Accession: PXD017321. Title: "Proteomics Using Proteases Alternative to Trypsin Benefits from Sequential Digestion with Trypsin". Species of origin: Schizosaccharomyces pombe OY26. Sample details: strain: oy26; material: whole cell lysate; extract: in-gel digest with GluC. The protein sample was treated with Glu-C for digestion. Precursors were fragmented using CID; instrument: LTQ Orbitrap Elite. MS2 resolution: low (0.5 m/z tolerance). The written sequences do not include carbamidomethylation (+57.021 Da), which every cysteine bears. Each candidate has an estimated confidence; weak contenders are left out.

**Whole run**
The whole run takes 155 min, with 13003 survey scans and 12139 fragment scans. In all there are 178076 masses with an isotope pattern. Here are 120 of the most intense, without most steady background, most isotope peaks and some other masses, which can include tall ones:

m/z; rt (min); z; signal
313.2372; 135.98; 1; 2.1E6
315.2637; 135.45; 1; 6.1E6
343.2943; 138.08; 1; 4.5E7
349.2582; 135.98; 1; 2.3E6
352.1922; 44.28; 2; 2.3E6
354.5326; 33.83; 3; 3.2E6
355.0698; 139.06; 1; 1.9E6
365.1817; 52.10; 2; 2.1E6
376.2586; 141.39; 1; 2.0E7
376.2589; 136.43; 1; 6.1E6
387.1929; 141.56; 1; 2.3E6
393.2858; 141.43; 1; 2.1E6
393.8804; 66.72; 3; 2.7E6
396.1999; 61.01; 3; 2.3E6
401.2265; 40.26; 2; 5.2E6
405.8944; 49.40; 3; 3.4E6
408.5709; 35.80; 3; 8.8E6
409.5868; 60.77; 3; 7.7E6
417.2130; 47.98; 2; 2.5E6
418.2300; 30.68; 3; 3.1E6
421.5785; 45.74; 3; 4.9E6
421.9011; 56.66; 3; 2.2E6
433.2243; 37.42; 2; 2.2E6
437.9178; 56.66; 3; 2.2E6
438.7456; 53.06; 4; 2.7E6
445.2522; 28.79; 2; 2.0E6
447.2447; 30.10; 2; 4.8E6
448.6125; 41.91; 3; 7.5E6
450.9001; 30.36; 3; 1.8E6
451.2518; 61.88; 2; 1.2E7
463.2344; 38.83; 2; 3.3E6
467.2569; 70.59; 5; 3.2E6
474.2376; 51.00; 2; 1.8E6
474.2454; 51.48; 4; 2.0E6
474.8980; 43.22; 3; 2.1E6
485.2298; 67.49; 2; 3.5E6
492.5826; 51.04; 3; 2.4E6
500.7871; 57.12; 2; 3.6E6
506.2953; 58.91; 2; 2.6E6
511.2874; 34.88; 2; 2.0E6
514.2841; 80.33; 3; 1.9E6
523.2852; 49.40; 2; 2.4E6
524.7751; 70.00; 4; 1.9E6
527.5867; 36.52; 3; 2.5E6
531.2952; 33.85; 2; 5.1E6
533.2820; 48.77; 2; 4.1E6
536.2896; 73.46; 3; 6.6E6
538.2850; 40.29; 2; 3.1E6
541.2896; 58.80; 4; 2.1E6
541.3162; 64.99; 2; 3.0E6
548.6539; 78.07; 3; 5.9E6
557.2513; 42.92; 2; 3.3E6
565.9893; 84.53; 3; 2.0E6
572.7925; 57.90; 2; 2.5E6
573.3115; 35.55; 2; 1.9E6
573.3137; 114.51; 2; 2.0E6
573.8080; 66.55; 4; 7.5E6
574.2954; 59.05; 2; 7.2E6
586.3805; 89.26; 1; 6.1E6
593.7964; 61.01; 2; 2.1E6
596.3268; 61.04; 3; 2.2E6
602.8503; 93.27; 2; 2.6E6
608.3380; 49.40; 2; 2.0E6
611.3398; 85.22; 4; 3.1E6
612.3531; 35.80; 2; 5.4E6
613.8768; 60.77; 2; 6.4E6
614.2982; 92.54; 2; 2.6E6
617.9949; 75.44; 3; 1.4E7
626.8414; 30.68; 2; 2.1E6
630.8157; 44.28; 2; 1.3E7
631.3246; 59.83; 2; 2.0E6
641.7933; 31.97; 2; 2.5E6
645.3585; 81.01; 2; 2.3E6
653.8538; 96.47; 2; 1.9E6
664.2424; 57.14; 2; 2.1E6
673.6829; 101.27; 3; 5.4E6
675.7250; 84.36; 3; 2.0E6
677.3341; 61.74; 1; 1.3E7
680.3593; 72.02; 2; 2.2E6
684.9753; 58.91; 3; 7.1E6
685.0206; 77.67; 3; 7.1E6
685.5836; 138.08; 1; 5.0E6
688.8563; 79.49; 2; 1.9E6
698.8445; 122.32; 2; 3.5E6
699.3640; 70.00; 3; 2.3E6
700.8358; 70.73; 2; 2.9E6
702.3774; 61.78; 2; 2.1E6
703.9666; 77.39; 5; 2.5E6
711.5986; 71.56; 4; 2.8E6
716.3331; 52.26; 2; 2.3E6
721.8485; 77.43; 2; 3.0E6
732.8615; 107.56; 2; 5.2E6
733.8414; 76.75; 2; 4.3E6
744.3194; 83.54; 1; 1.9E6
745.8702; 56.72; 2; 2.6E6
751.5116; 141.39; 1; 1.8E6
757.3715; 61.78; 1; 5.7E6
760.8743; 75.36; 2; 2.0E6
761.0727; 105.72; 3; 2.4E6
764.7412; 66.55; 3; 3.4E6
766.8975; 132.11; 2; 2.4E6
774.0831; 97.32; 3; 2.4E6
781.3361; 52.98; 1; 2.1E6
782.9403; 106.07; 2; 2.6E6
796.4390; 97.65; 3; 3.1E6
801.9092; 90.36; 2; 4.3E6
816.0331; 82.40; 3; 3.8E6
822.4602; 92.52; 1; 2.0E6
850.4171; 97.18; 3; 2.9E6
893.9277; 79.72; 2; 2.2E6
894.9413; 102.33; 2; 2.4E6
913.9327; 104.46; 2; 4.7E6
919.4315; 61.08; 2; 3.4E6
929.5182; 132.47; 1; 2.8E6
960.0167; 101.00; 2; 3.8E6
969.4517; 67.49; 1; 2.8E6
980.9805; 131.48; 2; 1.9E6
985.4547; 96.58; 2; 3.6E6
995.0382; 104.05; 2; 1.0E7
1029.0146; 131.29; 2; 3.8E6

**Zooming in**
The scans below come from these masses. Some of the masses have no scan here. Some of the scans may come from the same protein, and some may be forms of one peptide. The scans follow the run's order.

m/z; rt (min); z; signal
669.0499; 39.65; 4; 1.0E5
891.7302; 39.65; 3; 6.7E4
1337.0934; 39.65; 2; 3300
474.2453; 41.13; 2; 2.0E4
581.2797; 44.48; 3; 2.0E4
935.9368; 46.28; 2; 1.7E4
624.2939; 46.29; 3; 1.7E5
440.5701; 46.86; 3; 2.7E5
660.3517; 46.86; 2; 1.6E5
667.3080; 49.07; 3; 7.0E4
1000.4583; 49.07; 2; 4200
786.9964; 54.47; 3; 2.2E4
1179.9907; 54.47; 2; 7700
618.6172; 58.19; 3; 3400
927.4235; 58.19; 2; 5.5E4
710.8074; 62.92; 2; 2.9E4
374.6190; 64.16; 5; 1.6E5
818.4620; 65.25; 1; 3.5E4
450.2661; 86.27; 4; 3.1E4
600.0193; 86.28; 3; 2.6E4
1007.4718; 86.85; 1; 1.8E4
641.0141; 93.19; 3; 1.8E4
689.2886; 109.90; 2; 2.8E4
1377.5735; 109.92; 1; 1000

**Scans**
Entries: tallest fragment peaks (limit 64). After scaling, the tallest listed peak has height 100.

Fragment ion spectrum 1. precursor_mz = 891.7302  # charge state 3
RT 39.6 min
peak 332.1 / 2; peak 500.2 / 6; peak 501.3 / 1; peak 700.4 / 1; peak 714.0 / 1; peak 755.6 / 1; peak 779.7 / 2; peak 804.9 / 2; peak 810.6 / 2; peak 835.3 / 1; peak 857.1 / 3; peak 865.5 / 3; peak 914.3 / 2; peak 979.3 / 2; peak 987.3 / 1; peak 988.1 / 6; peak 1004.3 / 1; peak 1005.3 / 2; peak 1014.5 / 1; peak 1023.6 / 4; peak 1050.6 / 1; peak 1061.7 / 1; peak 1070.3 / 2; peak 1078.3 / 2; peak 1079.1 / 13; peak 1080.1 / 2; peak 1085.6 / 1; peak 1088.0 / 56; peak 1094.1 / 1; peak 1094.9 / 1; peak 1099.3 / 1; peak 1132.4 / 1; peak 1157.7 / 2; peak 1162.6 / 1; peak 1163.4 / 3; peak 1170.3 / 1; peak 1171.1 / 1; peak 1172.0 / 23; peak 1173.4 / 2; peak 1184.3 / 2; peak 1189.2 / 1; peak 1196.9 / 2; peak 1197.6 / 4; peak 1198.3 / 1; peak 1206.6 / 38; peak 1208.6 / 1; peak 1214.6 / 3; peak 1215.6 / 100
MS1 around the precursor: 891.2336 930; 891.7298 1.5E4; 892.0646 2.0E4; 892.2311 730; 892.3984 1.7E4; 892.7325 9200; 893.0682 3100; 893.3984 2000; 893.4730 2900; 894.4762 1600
Labelled peaks: 332.1 (y3+ +SPE), 500.2 (y5+ +PA), 865.5 (b17++), 1088.0 (b21++), 1172.0 (b23++ +PA), 501.3 (y5+ M+1)
Match: NKSGASTNDEKKPAEGDEDAEPASPE 90%
From: Ran-specific GTPase-activating protein 1 (sbp1, Q09717)

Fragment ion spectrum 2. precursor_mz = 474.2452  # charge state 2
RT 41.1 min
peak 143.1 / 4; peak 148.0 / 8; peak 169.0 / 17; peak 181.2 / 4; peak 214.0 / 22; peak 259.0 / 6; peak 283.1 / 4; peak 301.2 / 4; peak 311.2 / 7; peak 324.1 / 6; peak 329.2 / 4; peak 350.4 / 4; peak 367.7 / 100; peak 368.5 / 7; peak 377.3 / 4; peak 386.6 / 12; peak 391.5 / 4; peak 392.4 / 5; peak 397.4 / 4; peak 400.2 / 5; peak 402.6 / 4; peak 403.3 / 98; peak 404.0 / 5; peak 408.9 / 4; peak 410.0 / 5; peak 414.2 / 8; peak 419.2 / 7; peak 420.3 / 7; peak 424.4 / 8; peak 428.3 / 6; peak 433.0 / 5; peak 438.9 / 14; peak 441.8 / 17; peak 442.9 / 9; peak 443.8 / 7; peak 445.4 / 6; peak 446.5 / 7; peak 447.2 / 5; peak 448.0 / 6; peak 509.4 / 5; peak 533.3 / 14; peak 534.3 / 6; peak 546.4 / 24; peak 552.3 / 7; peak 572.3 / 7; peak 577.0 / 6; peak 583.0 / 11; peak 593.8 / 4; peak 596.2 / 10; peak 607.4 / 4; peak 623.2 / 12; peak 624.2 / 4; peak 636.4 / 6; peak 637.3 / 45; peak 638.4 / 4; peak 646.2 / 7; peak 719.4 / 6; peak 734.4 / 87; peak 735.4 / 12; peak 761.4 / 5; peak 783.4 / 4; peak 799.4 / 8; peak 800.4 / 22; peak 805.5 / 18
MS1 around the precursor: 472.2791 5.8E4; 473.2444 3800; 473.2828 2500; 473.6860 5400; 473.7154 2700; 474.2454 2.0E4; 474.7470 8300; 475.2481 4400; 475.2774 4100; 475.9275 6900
Labelled peaks: 148.0 (y1+ +E), 637.3 (y5+), 734.4 (y6+ +P), 367.7 (y6++), 805.5 (y7+ +A), 403.3 (y7++), 438.9 (y8++ +A), 143.1 (b2+ +AA), 214.0 (b3+ +A), 800.4 (b8+), 783.4 (b8-NH3+), 638.4 (y5+ M+1), 735.4 (y6+ M+1)
Match: AAAPPKTYE 99%
From: Glycylpeptide N-tetradecanoyltransferase (nmt1, O43010)

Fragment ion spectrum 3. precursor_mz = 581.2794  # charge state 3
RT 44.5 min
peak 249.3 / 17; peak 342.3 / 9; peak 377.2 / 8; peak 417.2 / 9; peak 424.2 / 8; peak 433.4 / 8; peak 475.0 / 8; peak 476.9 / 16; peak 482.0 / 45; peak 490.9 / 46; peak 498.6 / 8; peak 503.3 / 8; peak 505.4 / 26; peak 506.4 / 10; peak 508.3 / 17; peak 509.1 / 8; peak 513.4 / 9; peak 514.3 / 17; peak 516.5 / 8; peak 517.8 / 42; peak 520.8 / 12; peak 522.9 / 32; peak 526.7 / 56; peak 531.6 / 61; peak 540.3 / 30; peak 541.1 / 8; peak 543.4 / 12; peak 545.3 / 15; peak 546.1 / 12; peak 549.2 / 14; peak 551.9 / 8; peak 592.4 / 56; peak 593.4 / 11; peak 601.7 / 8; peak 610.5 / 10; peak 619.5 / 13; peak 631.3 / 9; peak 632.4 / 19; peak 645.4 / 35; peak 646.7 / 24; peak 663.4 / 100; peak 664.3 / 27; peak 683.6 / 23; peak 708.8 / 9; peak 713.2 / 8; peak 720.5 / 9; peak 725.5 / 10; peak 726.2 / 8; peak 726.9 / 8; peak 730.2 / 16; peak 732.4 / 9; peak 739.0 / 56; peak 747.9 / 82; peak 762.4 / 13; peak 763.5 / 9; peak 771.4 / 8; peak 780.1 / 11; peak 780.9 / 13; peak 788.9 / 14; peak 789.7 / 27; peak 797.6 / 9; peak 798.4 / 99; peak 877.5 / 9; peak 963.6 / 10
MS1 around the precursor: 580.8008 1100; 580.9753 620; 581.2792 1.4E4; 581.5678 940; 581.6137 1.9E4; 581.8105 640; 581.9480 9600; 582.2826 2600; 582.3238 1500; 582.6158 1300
Labelled peaks: 249.3 (y2+ +TE), 377.2 (y3+ +Q), 505.4 (y4+ +K), 592.4 (y5+ +S), 663.4 (y6+ +A), 762.4 (y7+ +V), 877.5 (y8+ +D), 433.4 (b8++), 490.9 (b9++ +D), 540.3 (b10++ +V), 619.5 (b12++ +AS), 683.6 (b13++ +K), 747.9 (b14++ +Q), 798.4 (b15++ +T), 631.3 (b6-H2O+), 632.4 (b6-NH3+), 424.2 (b8-H2O++), 482.0 (b9-H2O++), 610.5 (b12-H2O++), 506.4 (y4+ M+1), 593.4 (y5+ M+1), 664.3 (y6+ M+1)
Match: QKSSFASEDVASKQTE 99%
From: Ran-specific GTPase-activating protein 1 (sbp1, Q09717)

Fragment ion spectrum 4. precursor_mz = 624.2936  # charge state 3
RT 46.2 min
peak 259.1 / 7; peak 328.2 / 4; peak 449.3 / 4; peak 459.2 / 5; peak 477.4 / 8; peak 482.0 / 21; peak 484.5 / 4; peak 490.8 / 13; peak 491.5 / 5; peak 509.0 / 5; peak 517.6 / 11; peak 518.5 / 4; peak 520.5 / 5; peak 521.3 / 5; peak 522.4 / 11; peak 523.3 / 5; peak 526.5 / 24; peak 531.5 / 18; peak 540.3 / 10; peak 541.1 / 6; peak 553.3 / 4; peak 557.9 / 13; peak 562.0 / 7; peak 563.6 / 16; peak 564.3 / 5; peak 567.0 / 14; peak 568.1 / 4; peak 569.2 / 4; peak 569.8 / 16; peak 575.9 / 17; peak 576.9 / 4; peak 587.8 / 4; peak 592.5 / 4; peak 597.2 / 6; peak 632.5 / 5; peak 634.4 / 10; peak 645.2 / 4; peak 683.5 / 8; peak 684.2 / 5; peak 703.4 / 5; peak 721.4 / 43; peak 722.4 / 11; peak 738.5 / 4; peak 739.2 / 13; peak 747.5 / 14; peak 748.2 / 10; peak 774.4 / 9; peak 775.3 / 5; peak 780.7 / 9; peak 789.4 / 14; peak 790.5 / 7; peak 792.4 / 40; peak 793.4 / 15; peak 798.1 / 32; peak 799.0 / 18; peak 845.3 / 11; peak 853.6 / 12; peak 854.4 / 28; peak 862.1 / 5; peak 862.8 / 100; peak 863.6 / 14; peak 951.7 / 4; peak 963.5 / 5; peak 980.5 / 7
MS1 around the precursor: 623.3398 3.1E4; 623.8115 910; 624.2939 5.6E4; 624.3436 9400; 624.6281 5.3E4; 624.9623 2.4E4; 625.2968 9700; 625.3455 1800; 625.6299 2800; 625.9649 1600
Against scan 3, this peptide measures about 129.04 Da heavier. Shared peaks include that scan's b9++, b10++, b13++, b14++ and b15++. Shifted by that mass: scan 3's y4+ to 634.4 (y5+ here), y5+ to 721.4 (y6+ here), y6+ to 792.4 (y7+ here).
Labelled peaks: 634.4 (y5+), 721.4 (y6+ +S), 792.4 (y7+ +A), 980.5 (b9+), 490.8 (b9++), 540.3 (b10++ +V), 575.9 (b11++ +A), 683.5 (b13++ +SK), 747.5 (b14++ +Q), 798.1 (b15++ +T), 862.8 (b16++ +E), 259.1 (y2-H2O+), 774.4 (y7-H2O+), 567.0 (b11-H2O++), 853.6 (b16-H2O++), 722.4 (y6+ M+1), 793.4 (y7+ M+1)
Match: QKSSFASEDVASKQTEE 99%
From: Ran-specific GTPase-activating protein 1 (sbp1, Q09717)

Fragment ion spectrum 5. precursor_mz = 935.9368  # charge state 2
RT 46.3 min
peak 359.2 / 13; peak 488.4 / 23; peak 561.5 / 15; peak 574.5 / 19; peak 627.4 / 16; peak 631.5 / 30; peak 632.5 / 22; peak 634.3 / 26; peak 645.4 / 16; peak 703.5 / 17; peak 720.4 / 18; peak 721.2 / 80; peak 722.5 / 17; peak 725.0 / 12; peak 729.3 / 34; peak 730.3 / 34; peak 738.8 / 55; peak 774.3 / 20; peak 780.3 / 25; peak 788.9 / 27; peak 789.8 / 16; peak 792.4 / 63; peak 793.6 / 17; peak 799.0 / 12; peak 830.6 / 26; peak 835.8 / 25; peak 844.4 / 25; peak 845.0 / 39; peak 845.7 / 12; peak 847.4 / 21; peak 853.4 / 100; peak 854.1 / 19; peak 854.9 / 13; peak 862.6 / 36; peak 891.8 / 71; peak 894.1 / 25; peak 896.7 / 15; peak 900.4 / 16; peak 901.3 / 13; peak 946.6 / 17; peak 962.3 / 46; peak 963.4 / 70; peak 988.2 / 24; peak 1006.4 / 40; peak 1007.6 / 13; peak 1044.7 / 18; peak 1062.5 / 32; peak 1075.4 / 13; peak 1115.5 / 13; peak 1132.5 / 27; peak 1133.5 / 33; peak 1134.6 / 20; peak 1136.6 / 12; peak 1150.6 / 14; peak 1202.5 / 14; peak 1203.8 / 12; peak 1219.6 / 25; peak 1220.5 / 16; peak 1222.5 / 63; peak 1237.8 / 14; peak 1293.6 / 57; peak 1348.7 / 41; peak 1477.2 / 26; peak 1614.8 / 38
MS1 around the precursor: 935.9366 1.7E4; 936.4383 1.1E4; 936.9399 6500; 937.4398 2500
The same neutral mass as scan 4, in a different charge state and at about the same time. Shared peaks include that scan's b16++, y5+, y6+ and y7+.
Labelled peaks: 634.3 (y5+), 721.2 (y6+ +S), 792.4 (y7+ +A), 1006.4 (y9+ +DV), 1222.5 (y11+ +SE), 1293.6 (y12+ +A), 1614.8 (y15+ +SSF), 1150.6 (b11+), 862.6 (b16++), 774.3 (y7-H2O+), 631.5 (b6-H2O+), 847.4 (b8-H2O+), 962.3 (b9-H2O+), 963.4 (b9-NH3+), 1062.5 (b10-NH3+), 1132.5 (b11-H2O+), 1133.5 (b11-NH3+), 1219.6 (b12-H2O+), 793.6 (y7+ M+1), 1134.6 (b11-NH3+ M+1)
Match: QKSSFASEDVASKQTEE 99%
From: Ran-specific GTPase-activating protein 1 (sbp1, Q09717)

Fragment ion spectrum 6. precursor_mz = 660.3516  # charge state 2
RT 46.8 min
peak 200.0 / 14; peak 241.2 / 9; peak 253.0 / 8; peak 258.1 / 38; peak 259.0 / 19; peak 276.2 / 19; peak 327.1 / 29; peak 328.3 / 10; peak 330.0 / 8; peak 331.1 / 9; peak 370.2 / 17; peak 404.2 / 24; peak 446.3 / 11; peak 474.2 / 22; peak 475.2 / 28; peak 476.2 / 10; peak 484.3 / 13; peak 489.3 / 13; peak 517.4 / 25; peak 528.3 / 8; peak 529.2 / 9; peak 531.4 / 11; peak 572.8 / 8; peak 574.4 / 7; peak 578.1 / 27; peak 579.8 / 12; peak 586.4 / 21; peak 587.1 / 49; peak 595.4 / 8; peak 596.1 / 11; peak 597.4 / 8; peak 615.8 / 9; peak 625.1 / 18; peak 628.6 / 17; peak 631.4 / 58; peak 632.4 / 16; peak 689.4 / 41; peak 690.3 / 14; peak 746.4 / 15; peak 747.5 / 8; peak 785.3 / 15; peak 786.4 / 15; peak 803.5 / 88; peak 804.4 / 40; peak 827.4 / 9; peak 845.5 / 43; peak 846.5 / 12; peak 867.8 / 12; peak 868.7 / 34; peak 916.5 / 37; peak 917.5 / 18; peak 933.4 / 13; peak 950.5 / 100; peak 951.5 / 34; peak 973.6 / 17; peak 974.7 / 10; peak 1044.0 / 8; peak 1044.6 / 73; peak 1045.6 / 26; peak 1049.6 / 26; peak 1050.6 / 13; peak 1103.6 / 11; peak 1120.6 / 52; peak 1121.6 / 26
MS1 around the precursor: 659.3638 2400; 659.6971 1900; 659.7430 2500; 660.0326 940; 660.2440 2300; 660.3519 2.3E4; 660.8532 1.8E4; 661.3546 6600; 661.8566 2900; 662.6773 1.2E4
Labelled peaks: 276.2 (y2+ +QE), 404.2 (y3+ +K), 475.2 (y4+ +A), 631.4 (y6+ +GV), 803.5 (y8+ +GD), 950.5 (y9+ +F), 1049.6 (y10+ +V), 1120.6 (y11+ +A), 625.1 (y12++ +K), 370.2 (b4+), 517.4 (b5+ +F), 689.4 (b7+ +GD), 845.5 (b9+ +GV), 916.5 (b10+ +A), 1044.6 (b11+ +K), 587.1 (b12++ +Q), 933.4 (y9-NH3+), 1103.6 (y11-NH3+), 489.3 (a5+), 746.4 (y7+ or b8+), 476.2 (y4+ M+1), 632.4 (y6+ M+1), 690.3 (b7+ M+1), 804.4 (y8+ M+1), 846.5 (b9+ M+1), 917.5 (b10+ M+1), 951.5 (y9+ M+1), 1045.6 (b11+ M+1), 1050.6 (y10+ M+1), 1121.6 (y11+ M+1)
Match: AKAVFGDGVAKQE 99%
From: Ran-specific GTPase-activating protein 1 (sbp1, Q09717)

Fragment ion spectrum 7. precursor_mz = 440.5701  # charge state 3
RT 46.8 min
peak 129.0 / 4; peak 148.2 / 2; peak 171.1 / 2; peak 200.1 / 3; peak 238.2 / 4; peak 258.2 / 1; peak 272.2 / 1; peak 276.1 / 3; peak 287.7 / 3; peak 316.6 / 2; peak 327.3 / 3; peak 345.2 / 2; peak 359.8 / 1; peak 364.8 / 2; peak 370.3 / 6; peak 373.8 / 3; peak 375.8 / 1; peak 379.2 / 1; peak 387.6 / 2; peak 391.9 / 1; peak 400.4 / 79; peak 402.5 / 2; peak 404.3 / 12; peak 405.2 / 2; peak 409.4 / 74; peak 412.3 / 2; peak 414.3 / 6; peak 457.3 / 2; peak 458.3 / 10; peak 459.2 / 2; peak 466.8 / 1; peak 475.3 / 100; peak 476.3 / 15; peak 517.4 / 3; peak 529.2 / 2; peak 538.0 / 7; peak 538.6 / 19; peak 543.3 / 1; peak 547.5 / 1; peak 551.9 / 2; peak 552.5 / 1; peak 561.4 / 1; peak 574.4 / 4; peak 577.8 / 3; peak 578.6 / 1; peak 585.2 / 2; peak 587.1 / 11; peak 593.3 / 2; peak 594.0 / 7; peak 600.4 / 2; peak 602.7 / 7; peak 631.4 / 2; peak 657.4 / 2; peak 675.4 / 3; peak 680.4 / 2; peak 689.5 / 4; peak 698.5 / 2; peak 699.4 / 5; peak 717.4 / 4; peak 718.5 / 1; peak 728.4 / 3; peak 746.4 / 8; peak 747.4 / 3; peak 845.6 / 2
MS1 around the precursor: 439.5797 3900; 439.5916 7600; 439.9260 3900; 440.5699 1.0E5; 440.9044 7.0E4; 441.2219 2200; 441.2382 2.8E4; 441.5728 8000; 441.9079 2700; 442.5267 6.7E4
The same neutral mass as scan 6, in a different charge state and at about the same time. Recurring here: scan 6's b4+, b5+, b7+, b12++, y2+, y3+ and y4+.
Labelled peaks: 276.1 (y2+ +QE), 404.3 (y3+ +K), 475.3 (y4+ +A), 238.2 (y4++), 200.1 (b2+ +AK), 370.3 (b4+ +AV), 517.4 (b5+ +F), 689.5 (b7+ +GD), 587.1 (b12++), 458.3 (y4-NH3+), 414.3 (b9-H2O++), 405.2 (y3+ M+1), 459.2 (y4-NH3+ M+1), 476.3 (y4+ M+1)
Match: AKAVFGDGVAKQE 99%
From: Ran-specific GTPase-activating protein 1 (sbp1, Q09717)

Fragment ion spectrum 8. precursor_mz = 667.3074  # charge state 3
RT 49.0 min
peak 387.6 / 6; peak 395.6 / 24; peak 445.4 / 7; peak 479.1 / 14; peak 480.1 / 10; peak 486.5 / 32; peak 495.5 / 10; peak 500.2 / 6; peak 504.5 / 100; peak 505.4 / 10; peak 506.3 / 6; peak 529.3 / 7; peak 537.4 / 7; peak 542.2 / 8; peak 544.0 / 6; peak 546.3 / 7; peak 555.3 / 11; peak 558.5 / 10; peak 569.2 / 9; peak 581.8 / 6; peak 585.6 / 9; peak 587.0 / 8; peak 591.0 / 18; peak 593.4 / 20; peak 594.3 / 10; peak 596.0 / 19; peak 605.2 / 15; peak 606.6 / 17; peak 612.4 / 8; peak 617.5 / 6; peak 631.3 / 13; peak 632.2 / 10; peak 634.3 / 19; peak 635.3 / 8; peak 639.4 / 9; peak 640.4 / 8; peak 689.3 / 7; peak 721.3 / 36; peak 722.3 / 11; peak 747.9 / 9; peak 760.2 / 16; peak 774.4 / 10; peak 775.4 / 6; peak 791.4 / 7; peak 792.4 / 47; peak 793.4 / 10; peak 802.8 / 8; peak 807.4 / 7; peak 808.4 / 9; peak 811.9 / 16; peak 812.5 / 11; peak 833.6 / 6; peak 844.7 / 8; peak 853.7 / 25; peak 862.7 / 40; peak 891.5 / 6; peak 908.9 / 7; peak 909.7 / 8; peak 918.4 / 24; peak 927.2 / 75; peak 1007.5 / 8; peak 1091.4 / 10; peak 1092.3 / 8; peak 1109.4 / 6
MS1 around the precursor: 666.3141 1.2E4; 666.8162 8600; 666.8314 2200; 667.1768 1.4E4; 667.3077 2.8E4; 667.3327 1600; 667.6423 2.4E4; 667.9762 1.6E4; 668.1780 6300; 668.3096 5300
Relative to scan 5, the neutral mass is about 129.04 Da heavier. Shared peaks include scan 5's y5+, y6+ and y7+. Moved by the same mass, divided by the ion's charge: that scan's b16++ to 927.2 (b17++ here).
Labelled peaks: 634.3 (y5+), 721.3 (y6+ +S), 792.4 (y7+ +A), 891.5 (y8+ +V), 1109.4 (b10+), 555.3 (b10++), 605.2 (b11++ +V), 747.9 (b14++ +ASK), 811.9 (b15++ +Q), 862.7 (b16++ +T), 927.2 (b17++ +E), 774.4 (y7-H2O+), 542.2 (b5-H2O+), 689.3 (b6-H2O+), 631.3 (b12-H2O++), 635.3 (y5+ M+1), 722.3 (y6+ M+1), 793.4 (y7+ M+1)
Match: EQKSSFASEDVASKQTEE 99%
From: Ran-specific GTPase-activating protein 1 (sbp1, Q09717)

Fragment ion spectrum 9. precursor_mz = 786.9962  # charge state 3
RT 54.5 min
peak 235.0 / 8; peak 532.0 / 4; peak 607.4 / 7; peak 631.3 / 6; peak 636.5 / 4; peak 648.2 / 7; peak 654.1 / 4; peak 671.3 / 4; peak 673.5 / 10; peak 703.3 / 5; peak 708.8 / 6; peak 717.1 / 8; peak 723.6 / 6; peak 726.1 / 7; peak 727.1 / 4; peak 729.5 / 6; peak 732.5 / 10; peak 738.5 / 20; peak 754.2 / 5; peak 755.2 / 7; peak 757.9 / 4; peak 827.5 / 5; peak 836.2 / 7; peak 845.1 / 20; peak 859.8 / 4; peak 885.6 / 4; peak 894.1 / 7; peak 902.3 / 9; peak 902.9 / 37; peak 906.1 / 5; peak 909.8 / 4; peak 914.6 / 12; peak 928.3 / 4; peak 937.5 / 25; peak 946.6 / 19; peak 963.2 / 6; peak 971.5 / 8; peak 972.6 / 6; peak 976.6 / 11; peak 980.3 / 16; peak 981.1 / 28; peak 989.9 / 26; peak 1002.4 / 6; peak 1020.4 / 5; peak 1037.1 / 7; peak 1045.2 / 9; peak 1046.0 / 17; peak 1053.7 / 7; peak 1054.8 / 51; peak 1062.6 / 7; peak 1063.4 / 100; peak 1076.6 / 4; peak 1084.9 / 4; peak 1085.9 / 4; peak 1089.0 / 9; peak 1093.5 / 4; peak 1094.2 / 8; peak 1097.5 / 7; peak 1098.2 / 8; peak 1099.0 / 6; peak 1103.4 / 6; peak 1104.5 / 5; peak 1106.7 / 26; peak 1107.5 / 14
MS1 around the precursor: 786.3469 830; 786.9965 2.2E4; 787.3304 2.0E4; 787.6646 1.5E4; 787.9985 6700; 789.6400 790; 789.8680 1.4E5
Labelled peaks: 235.0 (y2+ +SE), 671.3 (y6+), 914.6 (y16++), 1093.5 (y19++ +DNE), 1002.4 (b8+), 1103.4 (b9+ +T), 673.5 (b11++ +KN), 717.1 (b12++ +S), 845.1 (b14++ +QQ), 902.3 (b15++ +D), 989.9 (b17++ +SS), 1063.4 (b18++ +F), 1106.7 (b19++ +S), 1054.8 (b18-NH3++)
Match: (ac)-MDNENNKNTKNSQQDSSFSE 99%
From: Glycylpeptide N-tetradecanoyltransferase (nmt1, O43010)

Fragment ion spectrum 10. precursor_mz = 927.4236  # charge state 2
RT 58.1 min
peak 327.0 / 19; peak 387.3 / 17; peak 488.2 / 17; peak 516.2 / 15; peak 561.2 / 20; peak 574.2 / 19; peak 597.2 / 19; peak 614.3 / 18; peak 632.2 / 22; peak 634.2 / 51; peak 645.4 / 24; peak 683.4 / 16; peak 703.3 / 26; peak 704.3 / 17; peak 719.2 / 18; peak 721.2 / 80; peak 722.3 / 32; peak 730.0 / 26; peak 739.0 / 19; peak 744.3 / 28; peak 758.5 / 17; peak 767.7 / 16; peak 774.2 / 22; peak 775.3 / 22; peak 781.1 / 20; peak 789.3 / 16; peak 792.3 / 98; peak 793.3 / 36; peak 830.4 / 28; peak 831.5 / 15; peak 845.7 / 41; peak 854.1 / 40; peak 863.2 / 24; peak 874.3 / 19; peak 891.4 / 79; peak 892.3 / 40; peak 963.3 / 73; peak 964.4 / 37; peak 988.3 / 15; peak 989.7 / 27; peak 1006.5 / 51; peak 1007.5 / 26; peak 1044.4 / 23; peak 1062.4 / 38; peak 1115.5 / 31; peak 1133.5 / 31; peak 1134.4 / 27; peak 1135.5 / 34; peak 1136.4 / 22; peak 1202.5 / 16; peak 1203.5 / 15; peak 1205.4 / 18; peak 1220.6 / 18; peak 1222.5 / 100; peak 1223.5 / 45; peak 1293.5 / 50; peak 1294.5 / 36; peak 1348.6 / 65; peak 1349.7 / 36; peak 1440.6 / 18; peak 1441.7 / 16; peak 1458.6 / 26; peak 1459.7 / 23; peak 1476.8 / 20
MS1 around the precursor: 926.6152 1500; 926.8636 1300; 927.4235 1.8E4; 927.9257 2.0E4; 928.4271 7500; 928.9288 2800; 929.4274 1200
Relative to scan 4, this peptide measures about 17.03 Da lighter. Shared peaks include scan 4's y5+, y6+ and y7+. Moved by the same mass, divided by the ion's charge: scan 4's b9+ to 963.3, b14++ to 739.0, b15++ to 789.3, b16++ to 854.1.
Labelled peaks: 634.2 (y5+), 721.2 (y6+ +S), 792.3 (y7+ +A), 891.4 (y8+ +V), 1006.5 (y9+ +D), 1135.5 (y10+ +E), 1222.5 (y11+ +S), 1293.5 (y12+ +A), 1440.6 (y13+ +F), 327.0 (b3+ +(pyro)-QKS), 561.2 (b5+ +SF), 632.2 (b6+ +A), 719.2 (b7+ +S), 963.3 (b9+ +ED), 1062.4 (b10+ +V), 1133.5 (b11+ +A), 1220.6 (b12+ +S), 1348.6 (b13+ +K), 1476.8 (b14+ +Q), 739.0 (b14++), 789.3 (b15++ +T), 854.1 (b16++ +E), 488.2 (y4-H2O+), 703.3 (y6-H2O+), 774.2 (y7-H2O+), 775.3 (y7-NH3+), 1205.4 (y11-NH3+), 614.3 (b6-H2O+), 830.4 (b8-H2O+), 1044.4 (b10-H2O+), 1202.5 (b12-H2O+), 1458.6 (b14-H2O+), 722.3 (y6+ M+1), 793.3 (y7+ M+1), 831.5 (b8-H2O+ M+1), 892.3 (y8+ M+1), 964.4 (b9+ M+1), 1007.5 (y9+ M+1), 1134.4 (b11+ M+1), 1136.4 (y10+ M+1), 1223.5 (y11+ M+1), 1294.5 (y12+ M+1), 1349.7 (b13+ M+1), 1441.7 (y13+ M+1), 1459.7 (b14-H2O+ M+1)
Match: (pyro)-QKSSFASEDVASKQTEE 99%
From: Ran-specific GTPase-activating protein 1 (sbp1, Q09717)

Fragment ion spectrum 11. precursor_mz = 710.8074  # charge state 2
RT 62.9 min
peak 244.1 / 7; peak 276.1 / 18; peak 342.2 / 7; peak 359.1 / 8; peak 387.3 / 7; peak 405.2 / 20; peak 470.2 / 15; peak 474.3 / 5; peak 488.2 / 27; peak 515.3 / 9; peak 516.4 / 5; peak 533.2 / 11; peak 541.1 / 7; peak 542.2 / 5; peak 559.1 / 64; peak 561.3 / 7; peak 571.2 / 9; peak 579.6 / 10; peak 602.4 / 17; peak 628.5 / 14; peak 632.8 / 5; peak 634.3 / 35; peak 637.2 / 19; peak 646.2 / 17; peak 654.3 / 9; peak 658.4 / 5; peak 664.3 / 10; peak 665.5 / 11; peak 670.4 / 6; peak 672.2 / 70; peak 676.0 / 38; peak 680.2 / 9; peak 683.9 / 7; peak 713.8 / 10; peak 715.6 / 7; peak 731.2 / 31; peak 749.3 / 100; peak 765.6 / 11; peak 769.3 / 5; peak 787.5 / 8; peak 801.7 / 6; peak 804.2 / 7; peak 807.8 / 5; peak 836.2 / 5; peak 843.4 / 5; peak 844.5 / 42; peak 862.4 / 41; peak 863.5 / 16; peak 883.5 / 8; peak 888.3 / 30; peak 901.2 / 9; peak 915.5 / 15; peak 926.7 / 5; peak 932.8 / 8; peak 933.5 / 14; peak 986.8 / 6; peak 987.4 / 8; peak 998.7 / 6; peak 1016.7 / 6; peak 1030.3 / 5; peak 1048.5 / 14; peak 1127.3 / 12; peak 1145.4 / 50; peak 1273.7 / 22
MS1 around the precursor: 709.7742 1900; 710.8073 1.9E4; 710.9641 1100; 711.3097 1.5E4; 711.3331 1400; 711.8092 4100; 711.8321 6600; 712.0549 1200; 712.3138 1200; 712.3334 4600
Labelled peaks: 276.1 (y2+ +KE), 405.2 (y3+ +E), 533.2 (y4+ +Q), 634.3 (y5+ +T), 749.3 (y6+ +D), 862.4 (y7+ +L), 933.5 (y8+ +A), 1048.5 (y9+ +D), 646.2 (y11++ +DQ), 488.2 (b4+), 559.1 (b5+ +A), 672.2 (b6+ +L), 888.3 (b8+ +DT), 1145.4 (b10+ +QE), 387.3 (y3-H2O+), 515.3 (y4-H2O+), 915.5 (y8-H2O+), 470.2 (b4-H2O+), 541.1 (b5-H2O+), 654.3 (b6-H2O+), 769.3 (b7-H2O+), 863.5 (y7+ M+1)
Match: (ac)-SDQDALDTQEKE 99%
From: Polyadenylate-binding protein 2 (pab2, O14327)

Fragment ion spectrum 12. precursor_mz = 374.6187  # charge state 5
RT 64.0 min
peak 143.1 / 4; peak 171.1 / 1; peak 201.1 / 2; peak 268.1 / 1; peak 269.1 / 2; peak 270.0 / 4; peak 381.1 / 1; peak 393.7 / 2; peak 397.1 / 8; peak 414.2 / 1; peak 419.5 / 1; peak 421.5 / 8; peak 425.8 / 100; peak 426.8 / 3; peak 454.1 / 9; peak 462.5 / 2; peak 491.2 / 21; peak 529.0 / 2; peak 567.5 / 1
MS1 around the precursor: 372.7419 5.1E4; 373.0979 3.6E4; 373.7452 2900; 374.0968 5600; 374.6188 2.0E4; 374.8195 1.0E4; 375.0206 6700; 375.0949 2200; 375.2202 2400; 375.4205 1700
Labelled peaks: no ion series assigned
Match: none found

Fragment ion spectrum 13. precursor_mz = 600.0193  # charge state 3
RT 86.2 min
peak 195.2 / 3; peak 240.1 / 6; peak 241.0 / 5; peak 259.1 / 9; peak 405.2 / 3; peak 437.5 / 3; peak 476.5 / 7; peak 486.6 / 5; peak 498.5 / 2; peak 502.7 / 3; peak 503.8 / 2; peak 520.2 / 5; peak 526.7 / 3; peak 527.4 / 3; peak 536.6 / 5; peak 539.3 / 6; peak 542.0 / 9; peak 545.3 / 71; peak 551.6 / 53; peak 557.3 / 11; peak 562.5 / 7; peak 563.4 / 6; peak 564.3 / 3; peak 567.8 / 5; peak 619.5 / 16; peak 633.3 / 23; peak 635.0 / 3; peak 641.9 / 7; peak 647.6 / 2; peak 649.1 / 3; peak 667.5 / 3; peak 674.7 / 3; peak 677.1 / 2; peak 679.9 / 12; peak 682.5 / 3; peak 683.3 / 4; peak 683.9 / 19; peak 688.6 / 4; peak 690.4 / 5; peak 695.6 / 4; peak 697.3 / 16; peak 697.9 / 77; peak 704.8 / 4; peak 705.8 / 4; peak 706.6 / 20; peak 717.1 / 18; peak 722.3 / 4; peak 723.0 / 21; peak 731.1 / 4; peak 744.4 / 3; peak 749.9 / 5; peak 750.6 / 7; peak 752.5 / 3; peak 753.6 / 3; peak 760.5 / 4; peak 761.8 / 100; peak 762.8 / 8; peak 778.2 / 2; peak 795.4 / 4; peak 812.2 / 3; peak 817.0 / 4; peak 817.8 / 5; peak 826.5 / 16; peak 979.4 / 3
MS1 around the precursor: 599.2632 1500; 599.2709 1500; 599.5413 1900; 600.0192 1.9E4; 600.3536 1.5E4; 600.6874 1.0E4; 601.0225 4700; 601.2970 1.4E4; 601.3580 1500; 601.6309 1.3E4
Labelled peaks: 405.2 (y3+ +KEE), 760.5 (y6+ +LIE), 682.5 (b6+), 795.4 (b7+ +L), 476.5 (b8++ +R), 633.3 (b11++ +SLI), 697.9 (b12++ +E), 761.8 (b13++ +K), 259.1 (y2-H2O+)
Match: LLDRLALRSLIEKEE 99%
From: Glycylpeptide N-tetradecanoyltransferase (nmt1, O43010)

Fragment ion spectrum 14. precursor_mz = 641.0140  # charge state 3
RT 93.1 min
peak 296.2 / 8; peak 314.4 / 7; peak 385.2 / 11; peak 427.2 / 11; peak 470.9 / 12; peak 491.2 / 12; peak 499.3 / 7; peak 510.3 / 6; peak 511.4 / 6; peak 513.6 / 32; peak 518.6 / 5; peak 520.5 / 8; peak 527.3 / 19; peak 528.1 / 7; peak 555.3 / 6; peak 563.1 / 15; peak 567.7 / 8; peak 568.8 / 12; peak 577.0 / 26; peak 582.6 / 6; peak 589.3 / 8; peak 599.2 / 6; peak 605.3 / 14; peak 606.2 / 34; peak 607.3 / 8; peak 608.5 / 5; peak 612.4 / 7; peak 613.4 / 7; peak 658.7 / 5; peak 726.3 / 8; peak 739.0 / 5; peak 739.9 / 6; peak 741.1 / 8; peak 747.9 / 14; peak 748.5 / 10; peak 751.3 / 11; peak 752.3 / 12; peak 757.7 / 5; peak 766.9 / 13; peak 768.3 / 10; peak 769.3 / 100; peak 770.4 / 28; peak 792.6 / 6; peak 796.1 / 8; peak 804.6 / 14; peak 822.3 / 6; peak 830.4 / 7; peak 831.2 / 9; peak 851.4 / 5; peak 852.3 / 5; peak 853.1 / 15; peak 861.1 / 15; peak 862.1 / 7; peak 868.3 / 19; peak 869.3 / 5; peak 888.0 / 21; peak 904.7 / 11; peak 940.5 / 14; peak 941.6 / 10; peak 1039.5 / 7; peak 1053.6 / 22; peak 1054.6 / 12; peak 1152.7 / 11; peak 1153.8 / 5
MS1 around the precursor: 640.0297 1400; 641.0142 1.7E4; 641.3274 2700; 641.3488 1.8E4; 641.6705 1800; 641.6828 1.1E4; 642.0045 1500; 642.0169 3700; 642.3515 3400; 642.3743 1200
Labelled peaks: 491.2 (y4+), 606.2 (y5+ +D), 769.3 (y6+ +Y), 385.2 (y6++), 868.3 (y7+ +V), 747.9 (y13++), 804.6 (y14++ +L), 861.1 (y15++ +L), 904.7 (y16++ +S), 427.2 (b4+), 612.4 (b6+ +GK), 940.5 (b9+ +VND), 470.9 (b9++), 1053.6 (b10+ +L), 527.3 (b10++), 1152.7 (b11+ +V), 577.0 (b11++), 766.9 (b14++ +YDT), 830.4 (b15++ +K), 751.3 (y6-H2O+), 752.3 (y6-NH3+), 851.4 (y7-NH3+), 296.2 (b3-H2O+), 607.3 (y5+ M+1), 770.4 (y6+ M+1), 869.3 (y7+ M+1), 941.6 (b9+ M+1), 1054.6 (b10+ M+1), 1153.8 (b11+ M+1)
Match: ISLLGKVNDLVYDTKNE 99%
From: ER membrane protein complex subunit 1 (emc1, O13981)

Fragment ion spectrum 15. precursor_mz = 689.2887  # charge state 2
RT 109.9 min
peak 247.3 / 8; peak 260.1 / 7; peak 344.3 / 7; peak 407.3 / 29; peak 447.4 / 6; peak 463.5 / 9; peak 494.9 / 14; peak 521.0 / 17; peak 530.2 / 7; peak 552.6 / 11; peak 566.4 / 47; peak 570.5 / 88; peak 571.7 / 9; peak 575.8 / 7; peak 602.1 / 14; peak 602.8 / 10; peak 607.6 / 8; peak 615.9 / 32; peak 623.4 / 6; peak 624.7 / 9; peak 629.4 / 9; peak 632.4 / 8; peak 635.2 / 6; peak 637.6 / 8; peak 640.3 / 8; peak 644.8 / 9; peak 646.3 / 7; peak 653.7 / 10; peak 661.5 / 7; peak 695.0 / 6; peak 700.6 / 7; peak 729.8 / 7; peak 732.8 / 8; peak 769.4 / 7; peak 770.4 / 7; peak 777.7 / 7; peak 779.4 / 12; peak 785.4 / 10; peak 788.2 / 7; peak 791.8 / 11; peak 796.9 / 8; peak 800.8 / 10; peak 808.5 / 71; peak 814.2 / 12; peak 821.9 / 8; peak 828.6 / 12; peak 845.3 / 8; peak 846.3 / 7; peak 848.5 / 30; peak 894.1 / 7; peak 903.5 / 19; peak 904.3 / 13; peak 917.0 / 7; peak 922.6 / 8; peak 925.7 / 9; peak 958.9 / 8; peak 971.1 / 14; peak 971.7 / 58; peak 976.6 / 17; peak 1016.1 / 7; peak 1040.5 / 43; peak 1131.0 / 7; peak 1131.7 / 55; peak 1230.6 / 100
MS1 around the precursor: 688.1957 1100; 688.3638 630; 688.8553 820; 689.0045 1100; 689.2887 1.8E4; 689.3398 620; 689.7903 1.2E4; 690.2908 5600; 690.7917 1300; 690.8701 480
Labelled peaks: 247.3 (y2+ +VE), 407.3 (y3+ +C), 570.5 (y4+ +Y), 848.5 (y6+ +DY), 976.6 (y7+ +K), 808.5 (b6+), 971.7 (b7+ +Y), 1131.7 (b8+ +C), 566.4 (b8++), 1230.6 (b9+ +V), 615.9 (b9++)
Match: (ac)-MDIKDYYCVE 99%
From: Long-chain-fatty-acid--CoA ligase 2 (lcf2, Q9P7D7)

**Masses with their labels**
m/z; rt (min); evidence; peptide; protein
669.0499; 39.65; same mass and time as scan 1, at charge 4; NKSGASTNDEKKPAEGDEDAEPASPE; sbp1
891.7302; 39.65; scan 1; NKSGASTNDEKKPAEGDEDAEPASPE; sbp1
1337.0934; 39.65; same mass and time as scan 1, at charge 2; NKSGASTNDEKKPAEGDEDAEPASPE; sbp1
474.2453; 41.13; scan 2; AAAPPKTYE; nmt1
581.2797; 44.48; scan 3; QKSSFASEDVASKQTE; sbp1
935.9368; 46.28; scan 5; QKSSFASEDVASKQTEE; sbp1
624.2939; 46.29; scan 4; QKSSFASEDVASKQTEE; sbp1
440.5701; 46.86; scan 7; AKAVFGDGVAKQE; sbp1
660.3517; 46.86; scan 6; AKAVFGDGVAKQE; sbp1
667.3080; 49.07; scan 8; EQKSSFASEDVASKQTEE; sbp1
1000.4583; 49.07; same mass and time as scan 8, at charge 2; EQKSSFASEDVASKQTEE; sbp1
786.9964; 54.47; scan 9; (ac)-MDNENNKNTKNSQQDSSFSE; nmt1
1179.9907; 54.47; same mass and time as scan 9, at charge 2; (ac)-MDNENNKNTKNSQQDSSFSE; nmt1
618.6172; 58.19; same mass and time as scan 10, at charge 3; (pyro)-QKSSFASEDVASKQTEE; sbp1
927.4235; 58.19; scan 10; (pyro)-QKSSFASEDVASKQTEE; sbp1
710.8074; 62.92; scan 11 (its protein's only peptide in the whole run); (ac)-SDQDALDTQEKE; pab2 (rests on one peptide)
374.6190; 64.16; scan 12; no label; -
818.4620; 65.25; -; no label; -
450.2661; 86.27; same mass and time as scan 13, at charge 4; LLDRLALRSLIEKEE; nmt1
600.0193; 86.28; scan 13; LLDRLALRSLIEKEE; nmt1
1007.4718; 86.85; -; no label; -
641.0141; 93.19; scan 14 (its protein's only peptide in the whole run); ISLLGKVNDLVYDTKNE; emc1 (rests on one peptide)
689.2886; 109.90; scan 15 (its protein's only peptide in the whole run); (ac)-MDIKDYYCVE; lcf2 (rests on one peptide)
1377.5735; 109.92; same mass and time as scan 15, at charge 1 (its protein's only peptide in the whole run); (ac)-MDIKDYYCVE; lcf2 (rests on one peptide)

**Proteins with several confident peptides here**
- Scans 1, 3, 4, 5, 6, 7, 8 and 10: 5 peptides of Ran-specific GTPase-activating protein 1 (sbp1, Q09717). These scans cover residues 16-72 of its 215 residues.
- Scans 2, 9 and 13: 3 peptides of Glycylpeptide N-tetradecanoyltransferase (nmt1, O43010). These scans cover residues 1-20 and 26-49 of its 466 residues.